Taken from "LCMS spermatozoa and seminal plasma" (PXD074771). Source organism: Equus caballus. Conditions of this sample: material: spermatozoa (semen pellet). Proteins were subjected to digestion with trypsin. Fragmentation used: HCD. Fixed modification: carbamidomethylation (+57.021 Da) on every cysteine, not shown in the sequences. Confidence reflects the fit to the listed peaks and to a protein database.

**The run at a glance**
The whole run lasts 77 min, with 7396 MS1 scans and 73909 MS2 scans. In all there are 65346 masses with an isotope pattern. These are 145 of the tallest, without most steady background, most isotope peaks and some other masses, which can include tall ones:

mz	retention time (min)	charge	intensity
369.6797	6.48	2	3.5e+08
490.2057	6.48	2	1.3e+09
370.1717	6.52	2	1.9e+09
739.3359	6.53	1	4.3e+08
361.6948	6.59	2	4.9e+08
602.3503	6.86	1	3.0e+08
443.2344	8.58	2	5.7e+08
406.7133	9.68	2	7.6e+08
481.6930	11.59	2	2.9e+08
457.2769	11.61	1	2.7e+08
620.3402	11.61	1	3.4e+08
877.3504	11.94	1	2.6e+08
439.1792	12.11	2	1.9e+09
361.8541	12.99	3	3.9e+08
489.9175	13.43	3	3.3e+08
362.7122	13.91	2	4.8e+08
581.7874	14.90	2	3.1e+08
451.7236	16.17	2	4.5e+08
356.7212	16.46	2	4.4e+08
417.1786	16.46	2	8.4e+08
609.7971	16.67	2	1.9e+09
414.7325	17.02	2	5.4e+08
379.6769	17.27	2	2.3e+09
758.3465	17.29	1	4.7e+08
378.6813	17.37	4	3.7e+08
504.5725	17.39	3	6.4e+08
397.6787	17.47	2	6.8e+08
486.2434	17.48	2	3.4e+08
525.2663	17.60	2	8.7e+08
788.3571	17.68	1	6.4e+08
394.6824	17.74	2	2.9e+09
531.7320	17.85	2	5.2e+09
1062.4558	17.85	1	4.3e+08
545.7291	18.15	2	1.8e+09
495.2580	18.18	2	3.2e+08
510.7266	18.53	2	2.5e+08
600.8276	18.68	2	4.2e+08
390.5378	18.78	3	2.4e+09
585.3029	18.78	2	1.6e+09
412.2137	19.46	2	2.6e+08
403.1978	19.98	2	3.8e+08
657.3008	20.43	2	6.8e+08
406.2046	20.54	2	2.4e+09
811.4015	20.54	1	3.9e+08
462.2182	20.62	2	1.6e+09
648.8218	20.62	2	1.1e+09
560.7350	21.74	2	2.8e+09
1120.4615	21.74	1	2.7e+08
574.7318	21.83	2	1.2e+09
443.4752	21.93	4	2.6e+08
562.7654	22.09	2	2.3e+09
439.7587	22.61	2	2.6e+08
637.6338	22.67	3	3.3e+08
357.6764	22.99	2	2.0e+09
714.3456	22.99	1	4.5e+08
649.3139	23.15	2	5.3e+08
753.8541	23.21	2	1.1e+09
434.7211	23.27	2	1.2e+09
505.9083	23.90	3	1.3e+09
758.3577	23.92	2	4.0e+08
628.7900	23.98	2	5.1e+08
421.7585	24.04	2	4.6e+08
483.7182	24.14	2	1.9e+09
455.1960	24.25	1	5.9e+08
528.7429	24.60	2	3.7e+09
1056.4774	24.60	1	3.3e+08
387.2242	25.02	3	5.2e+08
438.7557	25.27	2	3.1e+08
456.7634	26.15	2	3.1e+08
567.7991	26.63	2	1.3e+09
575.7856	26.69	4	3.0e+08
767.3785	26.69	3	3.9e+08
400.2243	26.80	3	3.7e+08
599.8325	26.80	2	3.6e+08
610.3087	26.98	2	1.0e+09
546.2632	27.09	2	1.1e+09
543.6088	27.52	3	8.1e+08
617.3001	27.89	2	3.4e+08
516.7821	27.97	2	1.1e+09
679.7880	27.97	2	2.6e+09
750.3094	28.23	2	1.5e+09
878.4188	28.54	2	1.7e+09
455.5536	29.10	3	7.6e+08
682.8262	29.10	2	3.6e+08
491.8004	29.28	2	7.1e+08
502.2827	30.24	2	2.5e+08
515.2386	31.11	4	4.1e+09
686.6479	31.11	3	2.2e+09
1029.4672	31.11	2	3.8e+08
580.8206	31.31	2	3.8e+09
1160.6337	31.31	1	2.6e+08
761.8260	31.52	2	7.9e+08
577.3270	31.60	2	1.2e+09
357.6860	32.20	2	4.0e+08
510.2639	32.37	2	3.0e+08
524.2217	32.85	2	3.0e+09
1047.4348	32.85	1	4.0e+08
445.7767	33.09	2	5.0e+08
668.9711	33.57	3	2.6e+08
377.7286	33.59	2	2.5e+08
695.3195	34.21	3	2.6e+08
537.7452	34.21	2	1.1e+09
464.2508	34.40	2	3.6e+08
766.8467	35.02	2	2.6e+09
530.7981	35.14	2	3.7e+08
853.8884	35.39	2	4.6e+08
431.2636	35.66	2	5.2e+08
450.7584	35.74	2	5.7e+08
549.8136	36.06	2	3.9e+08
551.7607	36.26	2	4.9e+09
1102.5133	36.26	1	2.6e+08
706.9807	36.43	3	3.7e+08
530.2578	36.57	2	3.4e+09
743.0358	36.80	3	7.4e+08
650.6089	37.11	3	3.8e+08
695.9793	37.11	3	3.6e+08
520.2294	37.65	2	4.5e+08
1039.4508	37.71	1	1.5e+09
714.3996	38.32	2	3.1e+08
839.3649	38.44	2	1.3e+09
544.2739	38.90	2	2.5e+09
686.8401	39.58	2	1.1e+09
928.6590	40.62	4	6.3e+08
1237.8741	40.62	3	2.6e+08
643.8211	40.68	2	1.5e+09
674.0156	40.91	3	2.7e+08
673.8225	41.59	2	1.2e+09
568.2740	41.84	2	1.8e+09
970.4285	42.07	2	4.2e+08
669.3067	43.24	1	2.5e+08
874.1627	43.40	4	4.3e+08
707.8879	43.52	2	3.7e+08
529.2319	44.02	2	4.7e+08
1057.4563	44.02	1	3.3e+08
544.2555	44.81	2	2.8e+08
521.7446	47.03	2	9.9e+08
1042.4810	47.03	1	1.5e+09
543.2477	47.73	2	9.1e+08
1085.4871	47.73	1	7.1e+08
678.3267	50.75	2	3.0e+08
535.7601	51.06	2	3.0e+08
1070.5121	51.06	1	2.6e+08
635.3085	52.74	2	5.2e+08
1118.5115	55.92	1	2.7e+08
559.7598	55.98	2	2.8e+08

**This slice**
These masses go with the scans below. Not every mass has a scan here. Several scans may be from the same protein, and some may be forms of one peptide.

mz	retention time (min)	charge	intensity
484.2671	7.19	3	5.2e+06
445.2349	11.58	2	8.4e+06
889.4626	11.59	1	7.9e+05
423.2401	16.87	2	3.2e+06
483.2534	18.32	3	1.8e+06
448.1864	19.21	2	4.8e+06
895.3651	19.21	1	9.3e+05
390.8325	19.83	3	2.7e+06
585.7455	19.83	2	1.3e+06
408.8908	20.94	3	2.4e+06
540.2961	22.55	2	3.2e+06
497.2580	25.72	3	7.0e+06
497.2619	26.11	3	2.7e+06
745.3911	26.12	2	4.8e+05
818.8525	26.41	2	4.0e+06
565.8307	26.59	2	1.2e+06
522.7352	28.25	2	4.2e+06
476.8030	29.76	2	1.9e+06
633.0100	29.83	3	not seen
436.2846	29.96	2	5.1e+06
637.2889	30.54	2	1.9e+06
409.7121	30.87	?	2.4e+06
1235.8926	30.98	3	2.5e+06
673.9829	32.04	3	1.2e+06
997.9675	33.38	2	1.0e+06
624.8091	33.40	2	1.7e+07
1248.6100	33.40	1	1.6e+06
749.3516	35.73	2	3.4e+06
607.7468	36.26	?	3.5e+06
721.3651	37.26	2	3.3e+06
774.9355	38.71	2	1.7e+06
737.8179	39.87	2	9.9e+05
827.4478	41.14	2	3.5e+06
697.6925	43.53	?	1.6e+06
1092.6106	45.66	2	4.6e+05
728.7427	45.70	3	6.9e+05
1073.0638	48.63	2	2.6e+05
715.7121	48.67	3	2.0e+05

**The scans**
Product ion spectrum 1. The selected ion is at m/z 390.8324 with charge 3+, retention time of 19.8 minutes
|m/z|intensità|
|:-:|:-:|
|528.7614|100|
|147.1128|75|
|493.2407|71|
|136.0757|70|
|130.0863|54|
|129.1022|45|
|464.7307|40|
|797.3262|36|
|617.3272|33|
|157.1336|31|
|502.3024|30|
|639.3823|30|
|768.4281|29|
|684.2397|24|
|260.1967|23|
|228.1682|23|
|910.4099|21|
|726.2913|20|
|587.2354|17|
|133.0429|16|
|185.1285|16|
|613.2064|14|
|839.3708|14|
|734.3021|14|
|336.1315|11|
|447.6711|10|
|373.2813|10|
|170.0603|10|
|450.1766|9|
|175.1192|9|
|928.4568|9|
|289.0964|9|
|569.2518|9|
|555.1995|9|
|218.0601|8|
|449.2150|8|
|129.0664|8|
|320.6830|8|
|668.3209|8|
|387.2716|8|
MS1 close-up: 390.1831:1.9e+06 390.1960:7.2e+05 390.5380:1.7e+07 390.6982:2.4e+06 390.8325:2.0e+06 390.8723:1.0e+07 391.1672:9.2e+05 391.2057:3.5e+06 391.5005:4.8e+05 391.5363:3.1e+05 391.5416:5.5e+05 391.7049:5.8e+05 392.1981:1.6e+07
Call: LYCFHCDR
Confidence: 90%
From: Uncharacterized protein (A0A9L0SPJ1)
Marked peaks:
* 175.12 = y1 +R
* 450.18 = y3 +CD
* 587.24 = y4 +H
* 734.30 = y5 +F
* 447.67 = y6(2+) +C
* 133.04 = immonium C(cam)
* 136.08 = immonium Y

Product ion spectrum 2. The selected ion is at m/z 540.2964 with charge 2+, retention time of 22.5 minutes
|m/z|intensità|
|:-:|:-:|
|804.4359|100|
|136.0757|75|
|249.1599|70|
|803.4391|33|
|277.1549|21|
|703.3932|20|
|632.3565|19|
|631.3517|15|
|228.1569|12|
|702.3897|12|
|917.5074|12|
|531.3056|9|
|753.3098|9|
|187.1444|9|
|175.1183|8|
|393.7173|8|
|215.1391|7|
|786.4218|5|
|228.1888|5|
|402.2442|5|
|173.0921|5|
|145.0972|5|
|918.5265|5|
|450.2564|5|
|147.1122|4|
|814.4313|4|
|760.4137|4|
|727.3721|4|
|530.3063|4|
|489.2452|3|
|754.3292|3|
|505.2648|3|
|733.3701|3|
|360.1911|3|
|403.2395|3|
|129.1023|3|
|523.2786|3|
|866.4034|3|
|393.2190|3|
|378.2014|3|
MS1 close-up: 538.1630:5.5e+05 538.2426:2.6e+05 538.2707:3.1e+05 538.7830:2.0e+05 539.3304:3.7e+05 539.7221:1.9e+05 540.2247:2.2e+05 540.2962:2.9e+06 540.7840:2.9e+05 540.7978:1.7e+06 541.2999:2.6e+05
Call: no peptide assigned

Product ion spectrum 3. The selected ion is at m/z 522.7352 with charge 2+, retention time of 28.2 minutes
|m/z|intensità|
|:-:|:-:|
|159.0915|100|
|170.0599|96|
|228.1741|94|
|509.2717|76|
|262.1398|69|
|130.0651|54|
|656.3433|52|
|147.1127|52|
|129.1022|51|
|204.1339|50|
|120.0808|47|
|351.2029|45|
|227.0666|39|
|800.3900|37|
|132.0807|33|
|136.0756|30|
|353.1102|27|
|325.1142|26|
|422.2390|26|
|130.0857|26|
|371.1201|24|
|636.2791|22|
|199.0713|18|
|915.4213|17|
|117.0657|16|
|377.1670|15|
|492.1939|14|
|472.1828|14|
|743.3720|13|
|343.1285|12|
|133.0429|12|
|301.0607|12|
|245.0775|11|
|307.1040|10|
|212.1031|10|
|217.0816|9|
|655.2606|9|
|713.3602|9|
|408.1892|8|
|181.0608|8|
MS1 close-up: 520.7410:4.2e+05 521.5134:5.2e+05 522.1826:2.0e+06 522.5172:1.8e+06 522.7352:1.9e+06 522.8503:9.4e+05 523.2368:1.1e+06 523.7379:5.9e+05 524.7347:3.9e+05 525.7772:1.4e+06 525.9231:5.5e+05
Call: EDGSFSAFGK
Confidence: 99%
From: CD109 antigen (CD109, A0A3Q2H3X2)
Marked peaks:
* 147.11 = y1 +K
* 204.13 = y2 +G
* 351.20 = y3 +F
* 422.24 = y4 +A
* 509.27 = y5 +S
* 656.34 = y6 +F
* 743.37 = y7 +S
* 800.39 = y8 +G
* 915.42 = y9 +D
* 245.08 = b2 +ED
* 129.10 = y1-H2O
* 130.09 = y1-NH3
* 227.07 = b2-H2O
* 371.12 = b4-H2O
* 217.08 = a2
* 120.08 = immonium F

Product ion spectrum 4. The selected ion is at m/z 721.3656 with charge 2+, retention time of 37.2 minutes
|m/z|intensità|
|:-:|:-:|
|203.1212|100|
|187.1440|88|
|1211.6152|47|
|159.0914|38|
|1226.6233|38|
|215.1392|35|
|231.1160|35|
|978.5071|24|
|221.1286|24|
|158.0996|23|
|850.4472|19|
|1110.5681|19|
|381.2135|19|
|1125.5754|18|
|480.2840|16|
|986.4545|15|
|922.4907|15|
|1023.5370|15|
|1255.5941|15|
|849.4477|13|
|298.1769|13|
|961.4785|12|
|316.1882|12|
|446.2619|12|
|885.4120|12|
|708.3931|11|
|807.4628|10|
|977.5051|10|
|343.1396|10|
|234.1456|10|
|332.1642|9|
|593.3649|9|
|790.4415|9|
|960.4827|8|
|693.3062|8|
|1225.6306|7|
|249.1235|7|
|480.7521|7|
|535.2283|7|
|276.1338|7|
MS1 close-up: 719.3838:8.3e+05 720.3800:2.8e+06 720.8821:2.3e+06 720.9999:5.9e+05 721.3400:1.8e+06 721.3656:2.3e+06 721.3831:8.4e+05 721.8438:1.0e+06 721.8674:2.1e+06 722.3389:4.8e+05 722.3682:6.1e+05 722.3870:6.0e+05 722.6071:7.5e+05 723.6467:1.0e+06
Call: MVTSTDVDIVFSK
Confidence: 99%
From: Tubulin polymerization promoting protein family member 2 (TPPP2, A0A9L0TT02)
Marked peaks:
* 234.15 = y2 +SK
* 381.21 = y3 +F
* 480.28 = y4 +V
* 593.36 = y5 +I
* 708.39 = y6 +D
* 807.46 = y7 +V
* 922.49 = y8 +D
* 1023.54 = y9 +T
* 1110.57 = y10 +S
* 1211.62 = y11 +T
* 231.12 = b2 +MV
* 332.16 = b3 +T
* 790.44 = y7-NH3
* 203.12 = a2
Apparently also in the isolation window: TITFQQFQEAVK [z=2] - b2 215.14, b3 316.19, y4 446.26, y7 849.45, y8 977.51

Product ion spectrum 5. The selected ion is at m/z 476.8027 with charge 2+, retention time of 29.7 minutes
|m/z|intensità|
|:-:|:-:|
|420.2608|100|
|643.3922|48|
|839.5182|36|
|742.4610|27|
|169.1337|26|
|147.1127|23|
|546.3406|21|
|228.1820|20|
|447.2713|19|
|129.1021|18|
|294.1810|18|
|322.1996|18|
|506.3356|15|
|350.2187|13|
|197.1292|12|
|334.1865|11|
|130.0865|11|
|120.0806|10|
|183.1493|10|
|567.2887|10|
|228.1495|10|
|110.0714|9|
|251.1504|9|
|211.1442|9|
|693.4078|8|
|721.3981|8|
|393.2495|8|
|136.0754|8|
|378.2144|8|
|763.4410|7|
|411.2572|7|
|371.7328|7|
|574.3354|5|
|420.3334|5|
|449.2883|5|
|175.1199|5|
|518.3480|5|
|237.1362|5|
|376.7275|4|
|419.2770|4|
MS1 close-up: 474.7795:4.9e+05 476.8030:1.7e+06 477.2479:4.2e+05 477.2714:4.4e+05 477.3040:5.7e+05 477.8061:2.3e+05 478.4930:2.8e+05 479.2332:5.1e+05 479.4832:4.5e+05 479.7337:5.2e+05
Call: IPVHLVFK
Confidence: 99%
From: CD109 antigen (CD109, A0A3Q2H3X2)
Marked peaks:
* 147.11 = y1 +K
* 294.18 = y2 +F
* 393.25 = y3 +V
* 506.34 = y4 +L
* 643.39 = y5 +H
* 322.20 = y5(2+)
* 742.46 = y6 +V
* 371.73 = y6(2+)
* 839.52 = y7 +P
* 420.26 = y7(2+)
* 211.14 = b2 +IP
* 447.27 = b4 +VH
* 129.10 = y1-H2O
* 130.09 = y1-NH3
* 183.15 = a2
* 419.28 = a4
* 169.13 = PV-CO internal
* 197.13 = PV internal
* 237.14 = VH internal
* 251.15 = HL internal
* 334.19 = PVH internal
* 350.22 = VHL internal
* 449.29 = VHLV internal
* 546.34 = PVHLV internal
* 693.41 = PVHLVF internal
* 110.07 = immonium H
* 120.08 = immonium F

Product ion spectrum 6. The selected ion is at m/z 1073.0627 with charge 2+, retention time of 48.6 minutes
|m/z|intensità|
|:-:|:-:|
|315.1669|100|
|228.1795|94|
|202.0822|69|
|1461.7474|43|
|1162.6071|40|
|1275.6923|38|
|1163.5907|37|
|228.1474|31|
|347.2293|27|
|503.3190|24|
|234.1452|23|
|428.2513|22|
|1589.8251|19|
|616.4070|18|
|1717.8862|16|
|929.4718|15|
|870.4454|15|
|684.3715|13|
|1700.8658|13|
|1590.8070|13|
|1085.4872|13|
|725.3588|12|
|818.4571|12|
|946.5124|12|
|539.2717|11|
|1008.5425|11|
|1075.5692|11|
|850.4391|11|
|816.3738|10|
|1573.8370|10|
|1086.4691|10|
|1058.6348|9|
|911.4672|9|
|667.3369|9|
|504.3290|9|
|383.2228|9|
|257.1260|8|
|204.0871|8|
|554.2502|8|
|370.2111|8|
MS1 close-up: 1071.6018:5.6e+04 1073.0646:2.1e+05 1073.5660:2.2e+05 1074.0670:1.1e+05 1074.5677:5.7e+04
Call: SNLIQQWLSEQSDLGVISK
Confidence: 99%
From: CD109 antigen (CD109, A0A3Q2H3X2)
Marked peaks:
* 234.15 = y2 +SK
* 347.23 = y3 +I
* 503.32 = y5 +GV
* 616.41 = y6 +L
* 818.46 = y8 +SD
* 946.51 = y9 +Q
* 1075.57 = y10 +E
* 1162.61 = y11 +S
* 1275.69 = y12 +L
* 1461.75 = y13 +W
* 1589.83 = y14 +Q
* 1717.89 = y15 +Q
* 202.08 = b2 +SN
* 315.17 = b3 +L
* 428.25 = b4 +I
* 684.37 = b6 +QQ
* 870.45 = b7 +W
* 1700.87 = y15-NH3
* 850.44 = y15-H2O(2+)
* 539.27 = b5-NH3
* 667.34 = b6-NH3
* 257.13 = QQ internal
* 370.21 = IQQ internal

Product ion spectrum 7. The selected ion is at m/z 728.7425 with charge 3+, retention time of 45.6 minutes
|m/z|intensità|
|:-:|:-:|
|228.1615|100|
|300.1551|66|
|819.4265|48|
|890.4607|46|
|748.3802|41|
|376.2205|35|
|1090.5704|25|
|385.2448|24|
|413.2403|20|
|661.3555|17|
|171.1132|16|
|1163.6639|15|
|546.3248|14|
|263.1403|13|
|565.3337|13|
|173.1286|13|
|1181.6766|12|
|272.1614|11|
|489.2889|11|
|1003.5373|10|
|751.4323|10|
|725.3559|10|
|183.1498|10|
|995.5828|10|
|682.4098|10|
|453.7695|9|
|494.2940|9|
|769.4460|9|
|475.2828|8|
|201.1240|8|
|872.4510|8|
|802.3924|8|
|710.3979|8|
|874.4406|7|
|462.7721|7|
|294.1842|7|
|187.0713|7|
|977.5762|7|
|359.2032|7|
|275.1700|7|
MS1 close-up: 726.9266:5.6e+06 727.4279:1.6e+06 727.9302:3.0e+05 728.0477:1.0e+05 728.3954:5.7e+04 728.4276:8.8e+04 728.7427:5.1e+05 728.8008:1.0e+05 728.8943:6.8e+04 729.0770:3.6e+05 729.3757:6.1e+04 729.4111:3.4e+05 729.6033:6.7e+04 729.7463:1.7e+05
Call: LGEIPITVTAVSLAASDAVTQK
Confidence: 99%
From: CD109 antigen (CD109, A0A3Q2H3X2)
Marked peaks:
* 275.17 = y2 +QK
* 376.22 = y3 +T
* 475.28 = y4 +V
* 546.32 = y5 +A
* 661.36 = y6 +D
* 748.38 = y7 +S
* 819.43 = y8 +A
* 890.46 = y9 +A
* 1003.54 = y10 +L
* 1090.57 = y11 +S
* 171.11 = b2 +LG
* 300.16 = b3 +E
* 413.24 = b4 +I
* 995.58 = b10
* 1181.68 = b12 +VS
* 802.39 = y8-NH3
* 872.45 = y9-H2O
* 977.58 = b10-H2O
* 1163.66 = b12-H2O
* 272.16 = a3
* 385.24 = a4
* 173.13 = TV-CO internal
* 187.07 = GE internal
* 201.12 = TV internal

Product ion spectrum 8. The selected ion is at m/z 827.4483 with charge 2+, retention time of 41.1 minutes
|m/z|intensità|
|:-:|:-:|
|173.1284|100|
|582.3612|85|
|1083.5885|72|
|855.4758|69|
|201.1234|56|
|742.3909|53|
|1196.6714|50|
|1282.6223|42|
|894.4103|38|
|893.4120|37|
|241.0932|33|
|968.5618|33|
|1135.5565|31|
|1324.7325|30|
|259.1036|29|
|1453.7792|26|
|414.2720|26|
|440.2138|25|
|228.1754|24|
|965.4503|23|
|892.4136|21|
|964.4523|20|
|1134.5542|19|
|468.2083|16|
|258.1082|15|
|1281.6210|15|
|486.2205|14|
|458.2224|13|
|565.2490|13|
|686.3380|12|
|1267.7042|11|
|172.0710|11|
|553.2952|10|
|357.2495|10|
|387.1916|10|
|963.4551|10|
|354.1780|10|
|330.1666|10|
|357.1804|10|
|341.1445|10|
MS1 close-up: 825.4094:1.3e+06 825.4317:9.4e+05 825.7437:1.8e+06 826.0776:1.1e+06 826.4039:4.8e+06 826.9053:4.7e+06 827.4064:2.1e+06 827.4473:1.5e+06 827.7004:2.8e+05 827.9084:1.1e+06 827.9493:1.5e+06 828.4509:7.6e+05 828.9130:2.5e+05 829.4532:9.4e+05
Call: TVEGALDILCPAGPIK
Confidence: 99%
From: Beta-galactosidase (GLB1, A0A3Q2ID54)
Marked peaks:
* 357.25 = y3 +PIK
* 414.27 = y4 +G
* 582.36 = y6 +PA
* 742.39 = y7 +C
* 855.48 = y8 +L
* 968.56 = y9 +I
* 1083.59 = y10 +D
* 1196.67 = y11 +L
* 1267.70 = y12 +A
* 1324.73 = y13 +G
* 1453.78 = y14 +E
* 201.12 = b2 +TV
* 330.17 = b3 +E
* 387.19 = b4 +G
* 458.22 = b5 +A
* 686.34 = b7 +LD
* 440.21 = b5-H2O
* 553.30 = b6-H2O
* 173.13 = a2
* 258.11 = EGA internal
* 357.18 = VEGA internal

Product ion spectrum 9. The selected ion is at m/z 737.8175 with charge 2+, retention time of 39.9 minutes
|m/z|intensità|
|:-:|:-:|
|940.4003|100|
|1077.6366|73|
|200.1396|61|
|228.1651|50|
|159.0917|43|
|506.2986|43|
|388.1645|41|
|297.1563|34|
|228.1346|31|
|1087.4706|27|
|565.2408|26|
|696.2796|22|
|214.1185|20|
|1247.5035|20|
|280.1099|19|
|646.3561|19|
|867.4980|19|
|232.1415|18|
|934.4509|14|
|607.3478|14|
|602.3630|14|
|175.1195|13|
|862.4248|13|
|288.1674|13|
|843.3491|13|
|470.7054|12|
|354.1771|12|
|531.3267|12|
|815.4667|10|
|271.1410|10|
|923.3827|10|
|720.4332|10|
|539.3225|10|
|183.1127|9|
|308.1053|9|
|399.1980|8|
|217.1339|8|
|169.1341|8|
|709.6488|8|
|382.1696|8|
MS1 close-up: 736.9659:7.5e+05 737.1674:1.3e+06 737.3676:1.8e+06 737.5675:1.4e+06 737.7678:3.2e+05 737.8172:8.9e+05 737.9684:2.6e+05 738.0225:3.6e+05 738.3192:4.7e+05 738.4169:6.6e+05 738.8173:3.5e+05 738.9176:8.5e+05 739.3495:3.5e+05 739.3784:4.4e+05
Call: NLCFPFMGCSNK
Confidence: 99%
From: Uncharacterized protein (A0A9L0SPJ1)
Marked peaks:
* 565.24 = y5
* 696.28 = y6 +M
* 843.35 = y7 +F
* 940.40 = y8 +P
* 470.71 = y8(2+)
* 1087.47 = y9 +F
* 1247.50 = y10 +C
* 228.13 = b2 +NL
* 388.16 = b3 +C
* 923.38 = y8-NH3
* 200.14 = a2

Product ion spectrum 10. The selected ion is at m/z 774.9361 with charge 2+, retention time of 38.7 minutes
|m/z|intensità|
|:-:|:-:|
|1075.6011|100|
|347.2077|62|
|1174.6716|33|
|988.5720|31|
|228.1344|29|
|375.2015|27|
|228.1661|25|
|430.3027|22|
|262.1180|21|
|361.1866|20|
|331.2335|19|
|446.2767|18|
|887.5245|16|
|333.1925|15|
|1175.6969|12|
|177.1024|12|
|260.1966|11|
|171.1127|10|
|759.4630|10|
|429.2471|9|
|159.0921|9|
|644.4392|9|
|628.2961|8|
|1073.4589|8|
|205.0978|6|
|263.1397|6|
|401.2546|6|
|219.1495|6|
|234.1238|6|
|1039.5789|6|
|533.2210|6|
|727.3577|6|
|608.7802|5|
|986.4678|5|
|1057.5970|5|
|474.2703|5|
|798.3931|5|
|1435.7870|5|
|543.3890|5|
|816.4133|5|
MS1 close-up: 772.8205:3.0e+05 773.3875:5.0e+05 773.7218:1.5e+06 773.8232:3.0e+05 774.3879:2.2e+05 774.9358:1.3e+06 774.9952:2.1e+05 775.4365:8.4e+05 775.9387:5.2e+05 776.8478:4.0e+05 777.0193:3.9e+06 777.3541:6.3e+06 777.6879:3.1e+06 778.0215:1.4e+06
Call: LGGFVSTQDTIVALK
Confidence: 99%
From: CD109 antigen (CD109, A0A3Q2H3X2)
Marked peaks:
* 260.20 = y2 +LK
* 331.23 = y3 +A
* 430.30 = y4 +V
* 543.39 = y5 +I
* 644.44 = y6 +T
* 759.46 = y7 +D
* 887.52 = y8 +Q
* 988.57 = y9 +T
* 1075.60 = y10 +S
* 1174.67 = y11 +V
* 1435.79 = y14 +GGF
* 171.11 = b2 +LG
* 228.13 = b3 +G
* 375.20 = b4 +F
* 474.27 = b5 +V
* 1057.60 = y10-H2O
* 347.21 = a4
* 446.28 = a5
* 177.10 = GF-CO internal
* 205.10 = GF internal
* 262.12 = GGF internal
* 361.19 = GGFV internal

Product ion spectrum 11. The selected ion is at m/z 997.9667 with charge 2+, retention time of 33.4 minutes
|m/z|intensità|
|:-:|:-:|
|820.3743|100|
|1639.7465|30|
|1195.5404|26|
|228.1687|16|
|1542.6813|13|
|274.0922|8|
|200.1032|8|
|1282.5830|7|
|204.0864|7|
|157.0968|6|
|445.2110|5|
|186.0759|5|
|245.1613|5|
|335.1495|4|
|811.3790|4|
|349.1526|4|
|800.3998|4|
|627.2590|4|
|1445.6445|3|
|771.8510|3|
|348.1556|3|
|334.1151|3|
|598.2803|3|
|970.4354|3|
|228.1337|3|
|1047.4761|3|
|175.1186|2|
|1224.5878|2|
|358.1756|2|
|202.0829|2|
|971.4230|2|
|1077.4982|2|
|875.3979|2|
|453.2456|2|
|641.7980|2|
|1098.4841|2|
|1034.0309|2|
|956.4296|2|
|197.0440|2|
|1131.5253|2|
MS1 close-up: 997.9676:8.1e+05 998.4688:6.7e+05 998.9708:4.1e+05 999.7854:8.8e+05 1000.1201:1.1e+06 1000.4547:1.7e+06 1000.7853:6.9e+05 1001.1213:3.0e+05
Call: GVAQPPYSPGATIEYECR
Confidence: 99%
From: Membrane cofactor protein (A0A3Q2HHC7)
Marked peaks:
* 175.12 = y1 +R
* 335.15 = y2 +C
* 627.26 = y4 +YE
* 970.44 = y7 +TIE
* 1098.48 = y9 +GA
* 1195.54 = y10 +P
* 598.28 = y10(2+)
* 1282.58 = y11 +S
* 641.80 = y11(2+)
* 1445.64 = y12 +Y
* 1542.68 = y13 +P
* 771.85 = y13(2+)
* 1639.75 = y14 +P
* 820.37 = y14(2+)
* 157.10 = b2 +GV
* 228.13 = b3 +A
* 453.25 = b5 +QP
* 800.40 = b8 +PYS
* 811.38 = y14-H2O(2+)
* 875.40 = y15-H2O(2+)
* 200.10 = AQ internal
* 348.16 = PYS internal
* 358.18 = PPY internal
* 445.21 = PPYS internal

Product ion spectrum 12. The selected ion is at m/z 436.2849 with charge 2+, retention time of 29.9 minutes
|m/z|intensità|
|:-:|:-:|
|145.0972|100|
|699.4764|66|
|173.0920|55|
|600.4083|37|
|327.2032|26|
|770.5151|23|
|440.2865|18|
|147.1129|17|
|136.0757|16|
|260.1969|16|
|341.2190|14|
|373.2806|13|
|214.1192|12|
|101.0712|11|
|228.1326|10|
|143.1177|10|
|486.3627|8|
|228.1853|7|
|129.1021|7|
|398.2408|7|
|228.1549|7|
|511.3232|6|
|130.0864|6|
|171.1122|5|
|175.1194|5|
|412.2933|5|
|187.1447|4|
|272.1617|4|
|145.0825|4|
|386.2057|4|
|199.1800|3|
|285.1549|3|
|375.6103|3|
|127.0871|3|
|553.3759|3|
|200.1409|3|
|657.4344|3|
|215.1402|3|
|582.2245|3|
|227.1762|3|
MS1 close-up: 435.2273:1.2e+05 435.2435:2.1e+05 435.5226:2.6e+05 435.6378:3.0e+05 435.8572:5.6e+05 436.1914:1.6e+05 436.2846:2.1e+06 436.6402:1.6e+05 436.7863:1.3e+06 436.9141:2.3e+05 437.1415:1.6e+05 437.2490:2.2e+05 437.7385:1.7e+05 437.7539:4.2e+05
Call: TAVNILIK
Confidence: 99%
From: CD109 antigen (CD109, A0A3Q2H3X2)
Marked peaks:
* 147.11 = y1 +K
* 260.20 = y2 +I
* 373.28 = y3 +L
* 486.36 = y4 +I
* 600.41 = y5 +N
* 699.48 = y6 +V
* 770.52 = y7 +A
* 173.09 = b2 +TA
* 272.16 = b3 +V
* 386.21 = b4 +N
* 129.10 = y1-H2O
* 130.09 = y1-NH3
* 145.10 = a2
* 143.12 = AV-CO internal
* 171.11 = AV internal
* 199.18 = IL-CO internal
* 200.14 = NI-CO internal
* 214.12 = VN internal
* 227.18 = IL internal
* 228.13 = NI internal
* 285.15 = AVN internal
* 327.20 = VNI internal
* 341.22 = NIL internal
* 398.24 = AVNI internal
* 440.29 = VNIL internal

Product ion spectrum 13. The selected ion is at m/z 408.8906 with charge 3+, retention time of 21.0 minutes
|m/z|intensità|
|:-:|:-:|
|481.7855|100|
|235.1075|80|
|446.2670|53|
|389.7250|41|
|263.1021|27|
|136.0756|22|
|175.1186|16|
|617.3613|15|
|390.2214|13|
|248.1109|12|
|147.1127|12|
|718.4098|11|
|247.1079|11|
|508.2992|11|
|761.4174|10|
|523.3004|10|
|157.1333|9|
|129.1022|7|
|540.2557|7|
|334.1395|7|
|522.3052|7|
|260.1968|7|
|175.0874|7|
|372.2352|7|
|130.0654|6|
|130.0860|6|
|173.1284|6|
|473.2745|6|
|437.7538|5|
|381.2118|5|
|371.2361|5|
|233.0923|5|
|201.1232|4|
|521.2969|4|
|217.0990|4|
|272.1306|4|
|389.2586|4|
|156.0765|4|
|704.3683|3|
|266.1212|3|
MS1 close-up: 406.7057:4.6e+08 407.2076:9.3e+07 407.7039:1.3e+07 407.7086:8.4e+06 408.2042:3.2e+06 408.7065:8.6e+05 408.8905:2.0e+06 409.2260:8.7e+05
Call: DFALGGRPHVR
Confidence: 99%
From: CD109 antigen (CD109, A0A3Q2H3X2)
Marked peaks:
* 175.12 = y1 +R
* 508.30 = y4 +PHV
* 389.73 = y7(2+) +GGR
* 446.27 = y8(2+) +L
* 481.79 = y9(2+) +A
* 263.10 = b2 +DF
* 334.14 = b3 +A
* 761.42 = y7-NH3
* 381.21 = y7-NH3(2+)
* 437.75 = y8-NH3(2+)
* 473.27 = y9-NH3(2+)
* 235.11 = a2

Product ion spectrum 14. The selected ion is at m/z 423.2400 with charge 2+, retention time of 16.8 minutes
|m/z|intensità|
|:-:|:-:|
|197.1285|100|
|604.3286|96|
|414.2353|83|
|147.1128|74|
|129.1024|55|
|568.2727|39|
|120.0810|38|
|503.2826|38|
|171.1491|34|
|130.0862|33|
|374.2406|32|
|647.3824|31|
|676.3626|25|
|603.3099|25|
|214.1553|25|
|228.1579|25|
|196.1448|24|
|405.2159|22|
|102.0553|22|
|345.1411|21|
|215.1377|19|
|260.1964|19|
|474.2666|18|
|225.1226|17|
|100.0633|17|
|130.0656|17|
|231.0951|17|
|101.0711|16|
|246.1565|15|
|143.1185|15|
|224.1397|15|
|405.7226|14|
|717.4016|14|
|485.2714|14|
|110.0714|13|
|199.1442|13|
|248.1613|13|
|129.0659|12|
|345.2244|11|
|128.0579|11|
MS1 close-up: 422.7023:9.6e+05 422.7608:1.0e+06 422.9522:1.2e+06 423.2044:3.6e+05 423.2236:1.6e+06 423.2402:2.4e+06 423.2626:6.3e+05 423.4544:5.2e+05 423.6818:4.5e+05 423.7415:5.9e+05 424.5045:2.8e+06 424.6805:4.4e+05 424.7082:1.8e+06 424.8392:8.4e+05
Call: QLTENLK
Confidence: 99%
From: CD109 antigen (CD109, A0A3Q2H3X2)
Marked peaks:
* 147.11 = y1 +K
* 260.20 = y2 +L
* 374.24 = y3 +N
* 503.28 = y4 +E
* 604.33 = y5 +T
* 129.10 = y1-H2O
* 130.09 = y1-NH3
* 485.27 = y4-H2O
* 224.14 = b2-H2O
* 225.12 = b2-NH3
* 568.27 = b5-H2O
* 101.07 = a1
* 214.16 = a2
* 414.24 = parent-H2O(2+)
* 197.13 = LT-H2O internal
* 215.14 = LT internal
* 231.10 = TE internal
* 345.14 = TEN internal
* 102.06 = immonium E

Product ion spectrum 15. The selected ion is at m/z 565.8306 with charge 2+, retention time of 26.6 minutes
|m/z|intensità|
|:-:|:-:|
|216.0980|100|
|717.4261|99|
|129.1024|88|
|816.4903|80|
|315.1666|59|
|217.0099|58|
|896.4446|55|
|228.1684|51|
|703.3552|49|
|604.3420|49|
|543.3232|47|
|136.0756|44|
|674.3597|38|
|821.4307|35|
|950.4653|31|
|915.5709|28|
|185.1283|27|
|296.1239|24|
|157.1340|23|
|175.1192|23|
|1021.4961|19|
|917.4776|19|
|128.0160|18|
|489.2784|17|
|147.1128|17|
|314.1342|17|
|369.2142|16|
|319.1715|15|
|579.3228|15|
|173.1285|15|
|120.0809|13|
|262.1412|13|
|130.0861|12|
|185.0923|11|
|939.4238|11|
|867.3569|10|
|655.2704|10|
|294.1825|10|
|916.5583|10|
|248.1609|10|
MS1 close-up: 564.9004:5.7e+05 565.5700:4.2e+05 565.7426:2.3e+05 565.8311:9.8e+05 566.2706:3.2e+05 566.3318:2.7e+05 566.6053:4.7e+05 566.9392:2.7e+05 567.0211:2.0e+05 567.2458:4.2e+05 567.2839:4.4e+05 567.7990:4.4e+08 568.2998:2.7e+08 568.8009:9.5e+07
Call: TNVVITVTQR
Confidence: 99%
From: CD109 antigen (CD109, A0A3Q2H3X2)
Marked peaks:
* 175.12 = y1 +R
* 604.34 = y5
* 717.43 = y6 +I
* 816.49 = y7 +V
* 915.57 = y8 +V
* 216.10 = b2 +TN
* 315.17 = b3 +V

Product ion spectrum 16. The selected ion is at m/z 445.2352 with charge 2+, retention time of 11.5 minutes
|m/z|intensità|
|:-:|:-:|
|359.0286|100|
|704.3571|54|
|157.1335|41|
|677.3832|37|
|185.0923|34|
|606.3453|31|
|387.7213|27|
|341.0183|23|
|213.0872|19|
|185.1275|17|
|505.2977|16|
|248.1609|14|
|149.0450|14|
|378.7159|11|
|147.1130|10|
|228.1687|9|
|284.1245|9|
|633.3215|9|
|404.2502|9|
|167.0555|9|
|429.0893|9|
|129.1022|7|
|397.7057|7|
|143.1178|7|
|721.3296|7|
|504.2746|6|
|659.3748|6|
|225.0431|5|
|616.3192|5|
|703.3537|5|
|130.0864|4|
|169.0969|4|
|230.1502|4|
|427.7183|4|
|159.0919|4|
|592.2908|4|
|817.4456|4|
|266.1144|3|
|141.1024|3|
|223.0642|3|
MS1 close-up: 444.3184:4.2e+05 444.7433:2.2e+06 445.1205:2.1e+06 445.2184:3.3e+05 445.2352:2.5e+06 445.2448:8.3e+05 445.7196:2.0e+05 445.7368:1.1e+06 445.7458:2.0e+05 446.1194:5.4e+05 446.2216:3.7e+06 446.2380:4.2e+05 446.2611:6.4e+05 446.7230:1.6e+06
Call: DPATTGVTK
Confidence: 99%
From: Tubulin polymerization promoting protein family member 2 (TPPP2, A0A9L0TT02)
Marked peaks:
* 147.11 = y1 +K
* 248.16 = y2 +T
* 404.25 = y4 +GV
* 505.30 = y5 +T
* 606.35 = y6 +T
* 677.38 = y7 +A
* 387.72 = y8(2+) +P
* 213.09 = b2 +DP
* 284.12 = b3 +A
* 129.10 = y1-H2O
* 130.09 = y1-NH3
* 230.15 = y2-H2O
* 659.37 = y7-H2O
* 378.72 = y8-H2O(2+)
* 266.11 = b3-H2O
* 185.09 = a2

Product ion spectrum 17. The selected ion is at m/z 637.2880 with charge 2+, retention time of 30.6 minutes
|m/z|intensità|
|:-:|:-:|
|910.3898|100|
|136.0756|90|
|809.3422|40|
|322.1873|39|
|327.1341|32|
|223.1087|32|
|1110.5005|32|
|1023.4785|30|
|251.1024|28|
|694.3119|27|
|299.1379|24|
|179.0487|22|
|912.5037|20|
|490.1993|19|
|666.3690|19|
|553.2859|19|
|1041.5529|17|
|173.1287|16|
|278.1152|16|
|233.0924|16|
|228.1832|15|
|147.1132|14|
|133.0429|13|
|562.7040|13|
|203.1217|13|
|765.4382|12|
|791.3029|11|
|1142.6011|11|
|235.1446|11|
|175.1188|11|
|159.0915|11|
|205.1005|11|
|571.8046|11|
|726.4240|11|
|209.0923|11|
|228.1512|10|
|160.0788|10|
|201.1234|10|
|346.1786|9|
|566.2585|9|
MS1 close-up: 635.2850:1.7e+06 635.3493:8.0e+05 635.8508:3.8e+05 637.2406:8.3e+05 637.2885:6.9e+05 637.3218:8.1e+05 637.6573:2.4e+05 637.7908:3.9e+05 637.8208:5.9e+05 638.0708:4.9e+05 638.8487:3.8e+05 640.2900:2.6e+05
Call: YSITDQEDFR
Confidence: 99%
From: Membrane cofactor protein (A0A3Q2HHC7)
Marked peaks:
* 175.12 = y1 +R
* 322.19 = y2 +F
* 566.26 = y4 +ED
* 694.31 = y5 +Q
* 809.34 = y6 +D
* 910.39 = y7 +T
* 1023.48 = y8 +I
* 1110.50 = y9 +S
* 251.10 = b2 +YS
* 233.09 = b2-H2O
* 346.18 = b3-H2O
* 223.11 = a2
* 173.13 = SI-CO internal
* 201.12 = SI internal
* 136.08 = immonium Y

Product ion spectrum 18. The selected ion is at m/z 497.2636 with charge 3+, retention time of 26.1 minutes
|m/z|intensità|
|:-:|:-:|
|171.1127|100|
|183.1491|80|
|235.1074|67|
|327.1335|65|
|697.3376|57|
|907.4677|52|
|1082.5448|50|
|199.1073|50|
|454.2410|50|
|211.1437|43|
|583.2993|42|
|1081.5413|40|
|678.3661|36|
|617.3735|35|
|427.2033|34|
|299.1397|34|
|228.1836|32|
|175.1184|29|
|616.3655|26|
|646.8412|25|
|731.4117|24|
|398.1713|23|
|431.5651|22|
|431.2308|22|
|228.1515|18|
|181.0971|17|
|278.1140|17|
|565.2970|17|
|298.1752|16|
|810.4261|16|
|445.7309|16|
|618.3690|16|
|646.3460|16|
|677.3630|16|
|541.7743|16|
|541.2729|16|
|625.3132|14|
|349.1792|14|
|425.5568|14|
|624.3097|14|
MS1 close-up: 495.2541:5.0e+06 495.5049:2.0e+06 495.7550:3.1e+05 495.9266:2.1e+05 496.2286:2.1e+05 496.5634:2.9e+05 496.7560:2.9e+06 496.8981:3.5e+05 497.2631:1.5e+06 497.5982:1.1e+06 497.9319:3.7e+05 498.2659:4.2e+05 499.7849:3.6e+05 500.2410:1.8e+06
Call: PTPLSSPLNGVHDR
Confidence: 99%
From: Beta-galactosidase (GLB1, A0A3Q2ID54)
Marked peaks:
* 175.12 = y1 +R
* 427.20 = y3 +HD
* 697.34 = y6 +NGV
* 349.18 = y6(2+)
* 810.43 = y7 +L
* 907.47 = y8 +P
* 454.24 = y8(2+)
* 1081.54 = y10 +SS
* 541.27 = y10(2+)
* 646.35 = y12(2+) +PL
* 431.23 = y12(3+)
* 199.11 = b2 +PT
* 583.30 = b6
* 445.73 = y8-NH3(2+)
* 181.10 = b2-H2O
* 565.30 = b6-H2O
* 171.11 = a2
* 183.15 = PL-CO internal
* 211.14 = PL internal
* 298.18 = PLS internal
* 431.57 = y12(3+) isotope
* 541.77 = y10(2+) isotope
* 1082.54 = y10 isotope

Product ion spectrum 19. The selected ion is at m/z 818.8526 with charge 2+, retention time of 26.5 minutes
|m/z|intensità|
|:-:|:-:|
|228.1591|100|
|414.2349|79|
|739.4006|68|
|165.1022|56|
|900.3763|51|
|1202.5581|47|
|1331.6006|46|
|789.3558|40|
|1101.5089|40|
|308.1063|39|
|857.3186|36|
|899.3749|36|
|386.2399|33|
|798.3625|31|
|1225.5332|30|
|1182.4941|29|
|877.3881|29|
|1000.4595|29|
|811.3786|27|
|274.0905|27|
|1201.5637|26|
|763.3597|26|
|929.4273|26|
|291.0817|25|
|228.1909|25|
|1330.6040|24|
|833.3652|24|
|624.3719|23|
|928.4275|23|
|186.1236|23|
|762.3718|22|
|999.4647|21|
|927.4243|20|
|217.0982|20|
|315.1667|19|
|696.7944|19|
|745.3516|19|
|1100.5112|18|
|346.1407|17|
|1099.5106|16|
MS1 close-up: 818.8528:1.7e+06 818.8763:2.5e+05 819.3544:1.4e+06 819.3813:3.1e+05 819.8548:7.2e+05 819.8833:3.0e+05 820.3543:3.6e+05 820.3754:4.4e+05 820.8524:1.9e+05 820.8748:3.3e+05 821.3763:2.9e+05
Call: FCETTATEQCYVK
Confidence: 90%
From: Uncharacterized protein (A0A9L0SPJ1)
Marked peaks:
* 927.42 = y7
* 1099.51 = y9 +TA
* 308.11 = b2 +FC
* 928.43 = y7 isotope
* 929.43 = y7 2nd isotope
* 1100.51 = y9 isotope

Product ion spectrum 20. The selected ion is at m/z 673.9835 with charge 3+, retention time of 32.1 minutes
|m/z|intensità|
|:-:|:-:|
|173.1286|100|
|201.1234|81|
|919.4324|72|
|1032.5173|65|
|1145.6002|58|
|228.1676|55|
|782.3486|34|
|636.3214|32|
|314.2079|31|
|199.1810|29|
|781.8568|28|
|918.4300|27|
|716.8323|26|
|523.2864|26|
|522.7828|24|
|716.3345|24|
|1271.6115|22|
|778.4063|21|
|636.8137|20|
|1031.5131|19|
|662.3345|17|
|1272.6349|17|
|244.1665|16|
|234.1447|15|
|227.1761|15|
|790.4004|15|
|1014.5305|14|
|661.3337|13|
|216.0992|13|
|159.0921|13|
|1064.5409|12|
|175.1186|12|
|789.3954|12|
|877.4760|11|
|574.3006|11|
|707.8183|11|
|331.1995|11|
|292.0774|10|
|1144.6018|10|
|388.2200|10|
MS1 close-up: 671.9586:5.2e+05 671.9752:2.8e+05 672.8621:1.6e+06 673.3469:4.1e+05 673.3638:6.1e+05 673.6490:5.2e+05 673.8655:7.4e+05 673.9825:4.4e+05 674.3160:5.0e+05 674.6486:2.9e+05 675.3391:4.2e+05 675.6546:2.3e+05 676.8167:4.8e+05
Call: GATNIMCPCHVGLTCISK selected as M+1
Confidence: 90%
From: Colipase like 2 (CLPSL2, A0A5F5PJ51)
Marked peaks:
* 234.14 = y2 +SK
* 778.41 = y7
* 877.48 = y8 +V
* 1014.53 = y9 +H
* 1271.61 = y11 +PC
* 636.32 = y11(2+)
* 716.33 = y12(2+) +C
* 781.86 = y13(2+) +M
* 707.82 = y12-NH3(2+)
* 716.83 = y12(2+) isotope

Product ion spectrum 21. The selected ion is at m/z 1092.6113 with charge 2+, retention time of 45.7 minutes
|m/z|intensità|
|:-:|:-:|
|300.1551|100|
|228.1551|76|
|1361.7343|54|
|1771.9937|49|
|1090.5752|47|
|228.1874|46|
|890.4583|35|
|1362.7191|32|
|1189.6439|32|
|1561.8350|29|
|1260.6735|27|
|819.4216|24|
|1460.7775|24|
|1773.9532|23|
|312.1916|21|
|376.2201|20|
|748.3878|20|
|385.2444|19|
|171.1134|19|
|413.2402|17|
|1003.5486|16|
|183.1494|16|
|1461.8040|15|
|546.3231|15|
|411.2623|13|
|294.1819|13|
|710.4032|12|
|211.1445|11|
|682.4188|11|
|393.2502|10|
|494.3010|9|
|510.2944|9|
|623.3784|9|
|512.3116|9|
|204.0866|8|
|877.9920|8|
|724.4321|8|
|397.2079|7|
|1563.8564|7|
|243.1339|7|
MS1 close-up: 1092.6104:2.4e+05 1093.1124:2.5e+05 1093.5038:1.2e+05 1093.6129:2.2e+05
Same neutral mass as scan 7, in a different charge state and at about the same time. Recurring here: that scan's b4, y3, y5, y7, y8, y9, y10 and y11.
Call: LGEIPITVTAVSLAASDAVTQK
Confidence: 99%
From: CD109 antigen (CD109, A0A3Q2H3X2)
Marked peaks:
* 376.22 = y3 +TQK
* 546.32 = y5 +AV
* 748.39 = y7 +SD
* 819.42 = y8 +A
* 890.46 = y9 +A
* 1003.55 = y10 +L
* 1090.58 = y11 +S
* 1189.64 = y12 +V
* 1260.67 = y13 +A
* 1361.73 = y14 +T
* 1460.78 = y15 +V
* 1561.84 = y16 +T
* 1771.99 = y18 +PI
* 171.11 = b2 +LG
* 300.16 = b3 +E
* 413.24 = b4 +I
* 510.29 = b5 +P
* 623.38 = b6 +I
* 724.43 = b7 +T
* 877.99 = y18-NH3(2+)
* 385.24 = a4
* 183.15 = IP-CO internal
* 211.14 = IP internal
* 243.13 = EI internal
* 294.18 = PIT-H2O internal
* 312.19 = PIT internal
* 397.21 = GEIP internal
* 411.26 = PITV internal
* 512.31 = PITVT internal

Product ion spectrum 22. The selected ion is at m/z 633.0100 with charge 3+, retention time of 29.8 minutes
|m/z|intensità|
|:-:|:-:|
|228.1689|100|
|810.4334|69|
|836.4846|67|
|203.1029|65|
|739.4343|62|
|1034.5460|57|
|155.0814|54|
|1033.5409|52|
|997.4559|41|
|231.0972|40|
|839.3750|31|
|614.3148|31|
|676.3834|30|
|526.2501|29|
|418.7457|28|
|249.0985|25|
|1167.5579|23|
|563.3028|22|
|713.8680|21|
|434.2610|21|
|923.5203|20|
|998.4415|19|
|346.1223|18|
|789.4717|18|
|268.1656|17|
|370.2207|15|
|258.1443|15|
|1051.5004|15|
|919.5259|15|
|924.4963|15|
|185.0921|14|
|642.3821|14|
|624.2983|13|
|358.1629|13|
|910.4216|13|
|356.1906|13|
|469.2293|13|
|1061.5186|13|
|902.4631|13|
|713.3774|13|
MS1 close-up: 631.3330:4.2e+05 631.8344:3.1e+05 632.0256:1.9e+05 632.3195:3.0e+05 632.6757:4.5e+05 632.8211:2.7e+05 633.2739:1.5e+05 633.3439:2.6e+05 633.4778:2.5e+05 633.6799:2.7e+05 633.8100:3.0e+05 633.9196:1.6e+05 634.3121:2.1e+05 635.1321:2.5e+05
Call: KLEEGGPVYSPPPEVAVK selected as M+1
Confidence: 90%
From: Mitochondrial proton/calcium exchanger protein (LETM1, A0A9L0RB93)
Marked peaks:
* 642.38 = y6
* 739.43 = y7 +P
* 370.22 = y7(2+)
* 836.48 = y8 +P
* 418.75 = y8(2+)
* 923.52 = y9 +S
* 614.31 = b6
* 356.19 = b7(2+) +P
* 810.43 = b8 +V
* 228.17 = y2-H2O

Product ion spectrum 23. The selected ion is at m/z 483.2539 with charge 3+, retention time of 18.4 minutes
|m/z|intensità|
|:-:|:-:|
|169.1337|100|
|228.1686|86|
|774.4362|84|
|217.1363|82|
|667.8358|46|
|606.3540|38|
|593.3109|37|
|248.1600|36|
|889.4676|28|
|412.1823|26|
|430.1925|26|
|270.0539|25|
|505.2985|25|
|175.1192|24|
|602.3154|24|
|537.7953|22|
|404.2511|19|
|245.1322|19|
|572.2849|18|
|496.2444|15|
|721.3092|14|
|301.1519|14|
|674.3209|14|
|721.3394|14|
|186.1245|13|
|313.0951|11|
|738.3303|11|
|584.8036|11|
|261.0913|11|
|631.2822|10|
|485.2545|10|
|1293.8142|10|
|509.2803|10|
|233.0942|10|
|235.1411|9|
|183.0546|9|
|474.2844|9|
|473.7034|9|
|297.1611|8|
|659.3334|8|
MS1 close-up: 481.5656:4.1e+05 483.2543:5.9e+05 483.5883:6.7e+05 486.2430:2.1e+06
Compared with scan 16, the neutral mass is about 558.28 Da heavier. The peaks in common include scan 16's y2, y4, y5 and y6.
Call: LMEGKDPATTGVTK
Confidence: 99%
From: Tubulin polymerization promoting protein family member 2 (TPPP2, A0A9L0TT02)
Marked peaks:
* 248.16 = y2 +TK
* 404.25 = y4 +GV
* 505.30 = y5 +T
* 606.35 = y6 +T
* 774.44 = y8 +PA
* 889.47 = y9 +D
* 509.28 = y10(2+) +K
* 537.80 = y11(2+) +G
* 602.32 = y12(2+) +E
* 667.84 = y13(2+) +M
* 245.13 = b2 +LM
* 674.32 = b6
* 593.31 = y12-H2O(2+)
* 217.14 = a2
* 186.12 = GK internal
* 233.09 = ME-CO internal
* 261.09 = ME internal
* 301.15 = GKD internal
* 430.19 = EGKD internal

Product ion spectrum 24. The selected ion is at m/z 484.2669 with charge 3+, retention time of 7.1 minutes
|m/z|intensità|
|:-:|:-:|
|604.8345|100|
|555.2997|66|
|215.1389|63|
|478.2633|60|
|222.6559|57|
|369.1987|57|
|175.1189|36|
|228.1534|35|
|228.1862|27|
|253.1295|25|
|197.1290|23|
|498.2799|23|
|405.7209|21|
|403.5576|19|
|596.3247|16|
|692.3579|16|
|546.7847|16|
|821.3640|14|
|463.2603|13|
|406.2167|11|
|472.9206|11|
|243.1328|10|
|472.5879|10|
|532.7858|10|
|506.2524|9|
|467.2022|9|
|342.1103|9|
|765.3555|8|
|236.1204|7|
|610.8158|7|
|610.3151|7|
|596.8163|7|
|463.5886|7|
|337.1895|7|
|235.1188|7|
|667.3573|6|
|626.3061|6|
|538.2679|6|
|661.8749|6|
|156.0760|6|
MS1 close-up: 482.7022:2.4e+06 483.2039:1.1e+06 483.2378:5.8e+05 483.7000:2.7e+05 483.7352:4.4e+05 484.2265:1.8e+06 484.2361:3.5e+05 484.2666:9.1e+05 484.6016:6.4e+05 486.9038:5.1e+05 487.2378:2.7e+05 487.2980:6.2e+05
Call: no confident match

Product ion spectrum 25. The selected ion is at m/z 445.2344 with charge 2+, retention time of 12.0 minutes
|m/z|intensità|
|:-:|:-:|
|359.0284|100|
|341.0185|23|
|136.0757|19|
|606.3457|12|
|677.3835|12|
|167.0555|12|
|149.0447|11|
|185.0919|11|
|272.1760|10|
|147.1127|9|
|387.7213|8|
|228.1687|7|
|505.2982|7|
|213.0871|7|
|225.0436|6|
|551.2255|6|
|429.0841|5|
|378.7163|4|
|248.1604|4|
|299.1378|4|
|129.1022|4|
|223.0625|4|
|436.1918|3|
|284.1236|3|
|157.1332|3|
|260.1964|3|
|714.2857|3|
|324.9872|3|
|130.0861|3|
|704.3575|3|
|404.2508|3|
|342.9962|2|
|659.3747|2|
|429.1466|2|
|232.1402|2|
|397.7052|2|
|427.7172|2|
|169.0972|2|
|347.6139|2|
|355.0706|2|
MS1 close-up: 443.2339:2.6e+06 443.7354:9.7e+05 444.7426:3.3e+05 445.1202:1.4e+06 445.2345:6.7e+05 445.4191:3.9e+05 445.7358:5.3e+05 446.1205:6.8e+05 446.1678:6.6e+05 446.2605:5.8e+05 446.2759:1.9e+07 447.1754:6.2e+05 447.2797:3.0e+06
Same precursor as scan 16. Shared peaks include that scan's b3, y1, y2, y4, y5, y6, y7 and y8(2+).
Call: DPATTGVTK
Confidence: 99%
From: Tubulin polymerization promoting protein family member 2 (TPPP2, A0A9L0TT02)
Marked peaks:
* 147.11 = y1 +K
* 248.16 = y2 +T
* 404.25 = y4 +GV
* 505.30 = y5 +T
* 606.35 = y6 +T
* 677.38 = y7 +A
* 387.72 = y8(2+) +P
* 213.09 = b2 +DP
* 284.12 = b3 +A
* 129.10 = y1-H2O
* 130.09 = y1-NH3
* 659.37 = y7-H2O
* 378.72 = y8-H2O(2+)
* 185.09 = a2

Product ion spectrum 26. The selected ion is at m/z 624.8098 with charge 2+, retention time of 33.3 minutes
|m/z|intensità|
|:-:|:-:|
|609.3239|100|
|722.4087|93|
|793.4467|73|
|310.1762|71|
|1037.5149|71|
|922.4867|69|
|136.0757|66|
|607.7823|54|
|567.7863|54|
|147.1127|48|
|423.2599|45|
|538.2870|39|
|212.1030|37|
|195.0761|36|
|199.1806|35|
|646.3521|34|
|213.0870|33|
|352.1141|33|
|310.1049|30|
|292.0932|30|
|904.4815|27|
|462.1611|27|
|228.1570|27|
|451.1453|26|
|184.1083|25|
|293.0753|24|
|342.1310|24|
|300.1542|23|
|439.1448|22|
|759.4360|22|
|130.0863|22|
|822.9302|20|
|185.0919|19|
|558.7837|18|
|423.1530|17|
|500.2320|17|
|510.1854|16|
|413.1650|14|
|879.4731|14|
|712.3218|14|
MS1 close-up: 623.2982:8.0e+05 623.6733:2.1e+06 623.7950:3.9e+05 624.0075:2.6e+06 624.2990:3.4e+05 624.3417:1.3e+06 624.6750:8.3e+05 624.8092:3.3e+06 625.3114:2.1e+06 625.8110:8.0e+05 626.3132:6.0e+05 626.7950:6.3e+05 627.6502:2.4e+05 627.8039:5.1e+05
Call: NPDEALADIYK
Confidence: 99%
From: Tubulin polymerization promoting protein family member 2 (TPPP2, A0A9L0TT02)
Marked peaks:
* 147.11 = y1 +K
* 310.18 = y2 +Y
* 423.26 = y3 +I
* 538.29 = y4 +D
* 609.32 = y5 +A
* 722.41 = y6 +L
* 793.45 = y7 +A
* 922.49 = y8 +E
* 1037.51 = y9 +D
* 567.79 = y10(2+) +P
* 212.10 = b2 +NP
* 130.09 = y1-NH3
* 904.48 = y8-H2O
* 558.78 = y10-H2O(2+)
* 195.08 = b2-NH3
* 310.10 = b3-NH3
* 439.14 = b4-NH3
* 510.19 = b5-NH3
* 184.11 = a2
* 185.09 = PD-CO internal
* 213.09 = PD internal
* 300.15 = LAD internal
* 342.13 = PDE internal
* 413.17 = PDEA internal
* 136.08 = immonium Y

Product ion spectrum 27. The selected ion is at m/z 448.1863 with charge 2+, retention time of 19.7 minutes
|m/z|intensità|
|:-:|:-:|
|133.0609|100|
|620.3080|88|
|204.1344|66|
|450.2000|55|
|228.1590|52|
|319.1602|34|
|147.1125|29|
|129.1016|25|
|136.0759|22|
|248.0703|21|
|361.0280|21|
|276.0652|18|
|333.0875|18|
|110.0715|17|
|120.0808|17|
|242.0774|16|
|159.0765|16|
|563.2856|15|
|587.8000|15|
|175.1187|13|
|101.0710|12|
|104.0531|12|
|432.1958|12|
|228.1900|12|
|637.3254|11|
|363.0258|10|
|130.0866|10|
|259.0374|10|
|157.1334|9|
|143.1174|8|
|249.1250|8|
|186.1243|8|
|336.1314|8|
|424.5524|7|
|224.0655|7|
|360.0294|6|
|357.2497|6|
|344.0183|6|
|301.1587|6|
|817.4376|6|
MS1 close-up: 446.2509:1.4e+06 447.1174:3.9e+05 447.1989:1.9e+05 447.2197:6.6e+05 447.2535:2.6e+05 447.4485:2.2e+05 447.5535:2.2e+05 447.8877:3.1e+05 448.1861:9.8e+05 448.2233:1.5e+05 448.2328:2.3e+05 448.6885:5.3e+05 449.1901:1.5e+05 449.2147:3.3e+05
Call: DCGIMDGK
Confidence: 99%
From: Tubulin polymerization promoting protein family member 2 (TPPP2, A0A9L0TT02)
Marked peaks:
* 147.11 = y1 +K
* 204.13 = y2 +G
* 319.16 = y3 +D
* 450.20 = y4 +M
* 563.29 = y5 +I
* 620.31 = y6 +G
* 276.07 = b2 +DC
* 333.09 = b3 +G
* 129.10 = y1-H2O
* 130.09 = y1-NH3
* 186.12 = y2-H2O
* 432.20 = y4-H2O
* 248.07 = a2
* 104.05 = immonium M

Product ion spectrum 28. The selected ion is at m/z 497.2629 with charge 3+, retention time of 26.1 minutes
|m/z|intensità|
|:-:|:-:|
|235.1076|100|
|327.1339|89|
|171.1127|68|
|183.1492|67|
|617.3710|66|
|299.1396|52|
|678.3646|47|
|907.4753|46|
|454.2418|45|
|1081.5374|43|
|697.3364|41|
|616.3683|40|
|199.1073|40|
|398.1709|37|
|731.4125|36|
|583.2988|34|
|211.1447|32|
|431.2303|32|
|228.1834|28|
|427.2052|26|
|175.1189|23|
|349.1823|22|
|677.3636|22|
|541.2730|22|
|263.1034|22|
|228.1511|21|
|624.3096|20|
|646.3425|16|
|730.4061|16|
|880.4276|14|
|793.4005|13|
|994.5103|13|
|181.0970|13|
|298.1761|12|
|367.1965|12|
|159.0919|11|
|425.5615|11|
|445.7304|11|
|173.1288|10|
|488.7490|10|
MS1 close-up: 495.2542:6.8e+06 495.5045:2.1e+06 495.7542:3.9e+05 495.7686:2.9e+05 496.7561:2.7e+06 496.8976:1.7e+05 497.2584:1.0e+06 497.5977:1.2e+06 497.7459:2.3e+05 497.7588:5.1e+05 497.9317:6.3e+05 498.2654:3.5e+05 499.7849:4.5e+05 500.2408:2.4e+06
The same precursor as scan 18 and at about the same time. The peaks in common include scan 18's y1, y3, y6, y8(2+), y10, y10(2+), y12(2+) and y12(3+).
Call: PTPLSSPLNGVHDR
Confidence: 99%
From: Beta-galactosidase (GLB1, A0A3Q2ID54)
Marked peaks:
* 175.12 = y1 +R
* 427.21 = y3 +HD
* 697.34 = y6 +NGV
* 454.24 = y8(2+) +PL
* 994.51 = y9 +S
* 1081.54 = y10 +S
* 541.27 = y10(2+)
* 646.34 = y12(2+) +PL
* 431.23 = y12(3+)
* 199.11 = b2 +PT
* 793.40 = y7-NH3
* 445.73 = y8-NH3(2+)
* 488.75 = y9-H2O(2+)
* 181.10 = b2-H2O
* 171.11 = a2
* 298.18 = PLS internal

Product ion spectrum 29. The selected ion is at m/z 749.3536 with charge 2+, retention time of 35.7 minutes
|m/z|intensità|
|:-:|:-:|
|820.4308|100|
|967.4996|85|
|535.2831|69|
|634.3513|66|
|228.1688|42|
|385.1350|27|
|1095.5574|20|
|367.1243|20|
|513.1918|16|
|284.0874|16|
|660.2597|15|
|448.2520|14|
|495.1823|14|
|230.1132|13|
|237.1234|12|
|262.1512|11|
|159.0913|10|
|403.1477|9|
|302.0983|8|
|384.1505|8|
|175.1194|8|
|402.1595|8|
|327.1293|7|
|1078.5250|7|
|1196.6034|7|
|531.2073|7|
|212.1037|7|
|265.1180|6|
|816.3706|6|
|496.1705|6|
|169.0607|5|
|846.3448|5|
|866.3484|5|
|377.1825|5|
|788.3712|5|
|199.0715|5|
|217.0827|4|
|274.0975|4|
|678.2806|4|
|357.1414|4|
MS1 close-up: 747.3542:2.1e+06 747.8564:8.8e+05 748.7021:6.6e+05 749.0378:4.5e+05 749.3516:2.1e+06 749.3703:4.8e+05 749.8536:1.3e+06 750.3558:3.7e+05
Call: EGDTQFWVSSVSR
Confidence: 99%
From: CD109 antigen (CD109, A0A3Q2H3X2)
Marked peaks:
* 175.12 = y1 +R
* 262.15 = y2 +S
* 448.25 = y4 +SV
* 535.28 = y5 +S
* 634.35 = y6 +V
* 820.43 = y7 +W
* 967.50 = y8 +F
* 1095.56 = y9 +Q
* 1196.60 = y10 +T
* 302.10 = b3 +EGD
* 403.15 = b4 +T
* 531.21 = b5 +Q
* 1078.53 = y9-NH3
* 169.06 = b2-H2O
* 284.09 = b3-H2O
* 385.14 = b4-H2O
* 513.19 = b5-H2O
* 660.26 = b6-H2O
* 846.34 = b7-H2O
* 199.07 = DT-H2O internal
* 212.10 = TQ-H2O internal
* 217.08 = DT internal
* 230.11 = TQ internal
* 377.18 = TQF internal
* 402.16 = GDTQ internal
* 159.09 = immonium W

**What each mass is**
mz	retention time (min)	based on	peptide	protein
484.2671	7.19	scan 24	unknown	-
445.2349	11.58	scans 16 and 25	DPATTGVTK	TPPP2
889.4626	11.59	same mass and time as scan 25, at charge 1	DPATTGVTK	TPPP2
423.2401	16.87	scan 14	QLTENLK	CD109
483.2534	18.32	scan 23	LMEGKDPATTGVTK	TPPP2
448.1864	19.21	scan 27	DCGIMDGK	TPPP2
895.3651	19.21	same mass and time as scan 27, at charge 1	DCGIMDGK	TPPP2
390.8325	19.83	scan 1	LYCFHCDR	Uncharacterized protein (A0A9L0SPJ1)
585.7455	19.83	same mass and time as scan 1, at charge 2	LYCFHCDR	Uncharacterized protein (A0A9L0SPJ1)
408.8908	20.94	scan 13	DFALGGRPHVR	CD109
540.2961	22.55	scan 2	unknown	-
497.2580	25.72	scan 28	PTPLSSPLNGVHDR	GLB1
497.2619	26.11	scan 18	PTPLSSPLNGVHDR	GLB1
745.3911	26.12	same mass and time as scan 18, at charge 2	PTPLSSPLNGVHDR	GLB1
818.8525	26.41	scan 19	FCETTATEQCYVK	Uncharacterized protein (A0A9L0SPJ1)
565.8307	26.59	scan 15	TNVVITVTQR	CD109
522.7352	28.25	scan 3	EDGSFSAFGK	CD109
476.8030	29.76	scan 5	IPVHLVFK	CD109
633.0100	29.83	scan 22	KLEEGGPVYSPPPEVAVK selected as M+1	LETM1
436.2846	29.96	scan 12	TAVNILIK	CD109
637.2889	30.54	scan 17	YSITDQEDFR	Membrane cofactor protein (A0A3Q2HHC7)
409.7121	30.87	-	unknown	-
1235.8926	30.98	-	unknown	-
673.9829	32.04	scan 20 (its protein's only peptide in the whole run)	GATNIMCPCHVGLTCISK selected as M+1	CLPSL2 (rests on one peptide)
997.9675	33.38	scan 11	GVAQPPYSPGATIEYECR	Membrane cofactor protein (A0A3Q2HHC7)
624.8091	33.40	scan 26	NPDEALADIYK	TPPP2
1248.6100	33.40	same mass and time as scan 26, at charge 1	NPDEALADIYK	TPPP2
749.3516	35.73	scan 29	EGDTQFWVSSVSR	CD109
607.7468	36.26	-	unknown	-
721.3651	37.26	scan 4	MVTSTDVDIVFSK	TPPP2
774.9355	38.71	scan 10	LGGFVSTQDTIVALK	CD109
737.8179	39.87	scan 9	NLCFPFMGCSNK	Uncharacterized protein (A0A9L0SPJ1)
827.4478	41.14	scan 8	TVEGALDILCPAGPIK	GLB1
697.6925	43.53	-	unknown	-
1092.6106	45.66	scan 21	LGEIPITVTAVSLAASDAVTQK	CD109
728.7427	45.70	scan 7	LGEIPITVTAVSLAASDAVTQK	CD109
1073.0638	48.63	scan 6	SNLIQQWLSEQSDLGVISK	CD109
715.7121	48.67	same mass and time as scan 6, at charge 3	SNLIQQWLSEQSDLGVISK	CD109

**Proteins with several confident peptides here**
- Scans 1, 9 and 19: 3 peptides of Uncharacterized protein (A0A9L0SPJ1). These scans cover residues 60-67, 80-92 and 109-120 of its 137 residues.
- Scans 3, 5, 6, 7, 10, 12, 13, 14, 15, 21 and 29: 10 peptides of CD109 antigen (CD109, A0A3Q2H3X2). These scans cover residues 237-244, 248-266, 462-471, 624-631, 752-762, 902-923, 1019-1025, 1045-1054, 1193-1205 and 1250-1264 of its 1520 residues.
- Scans 4, 16, 23, 25, 26 and 27: 5 peptides of Tubulin polymerization promoting protein family member 2 (TPPP2, A0A9L0TT02). These scans cover residues 36-56 and 86-110 of its 171 residues.
- Scans 8, 18 and 28: 2 peptides of Beta-galactosidase (GLB1, A0A3Q2ID54). These scans cover residues 396-411 and 441-454 of its 674 residues.
- Scans 11 and 17: 2 peptides of Membrane cofactor protein (A0A3Q2HHC7). These scans cover residues 119-136 and 244-253 of its 456 residues.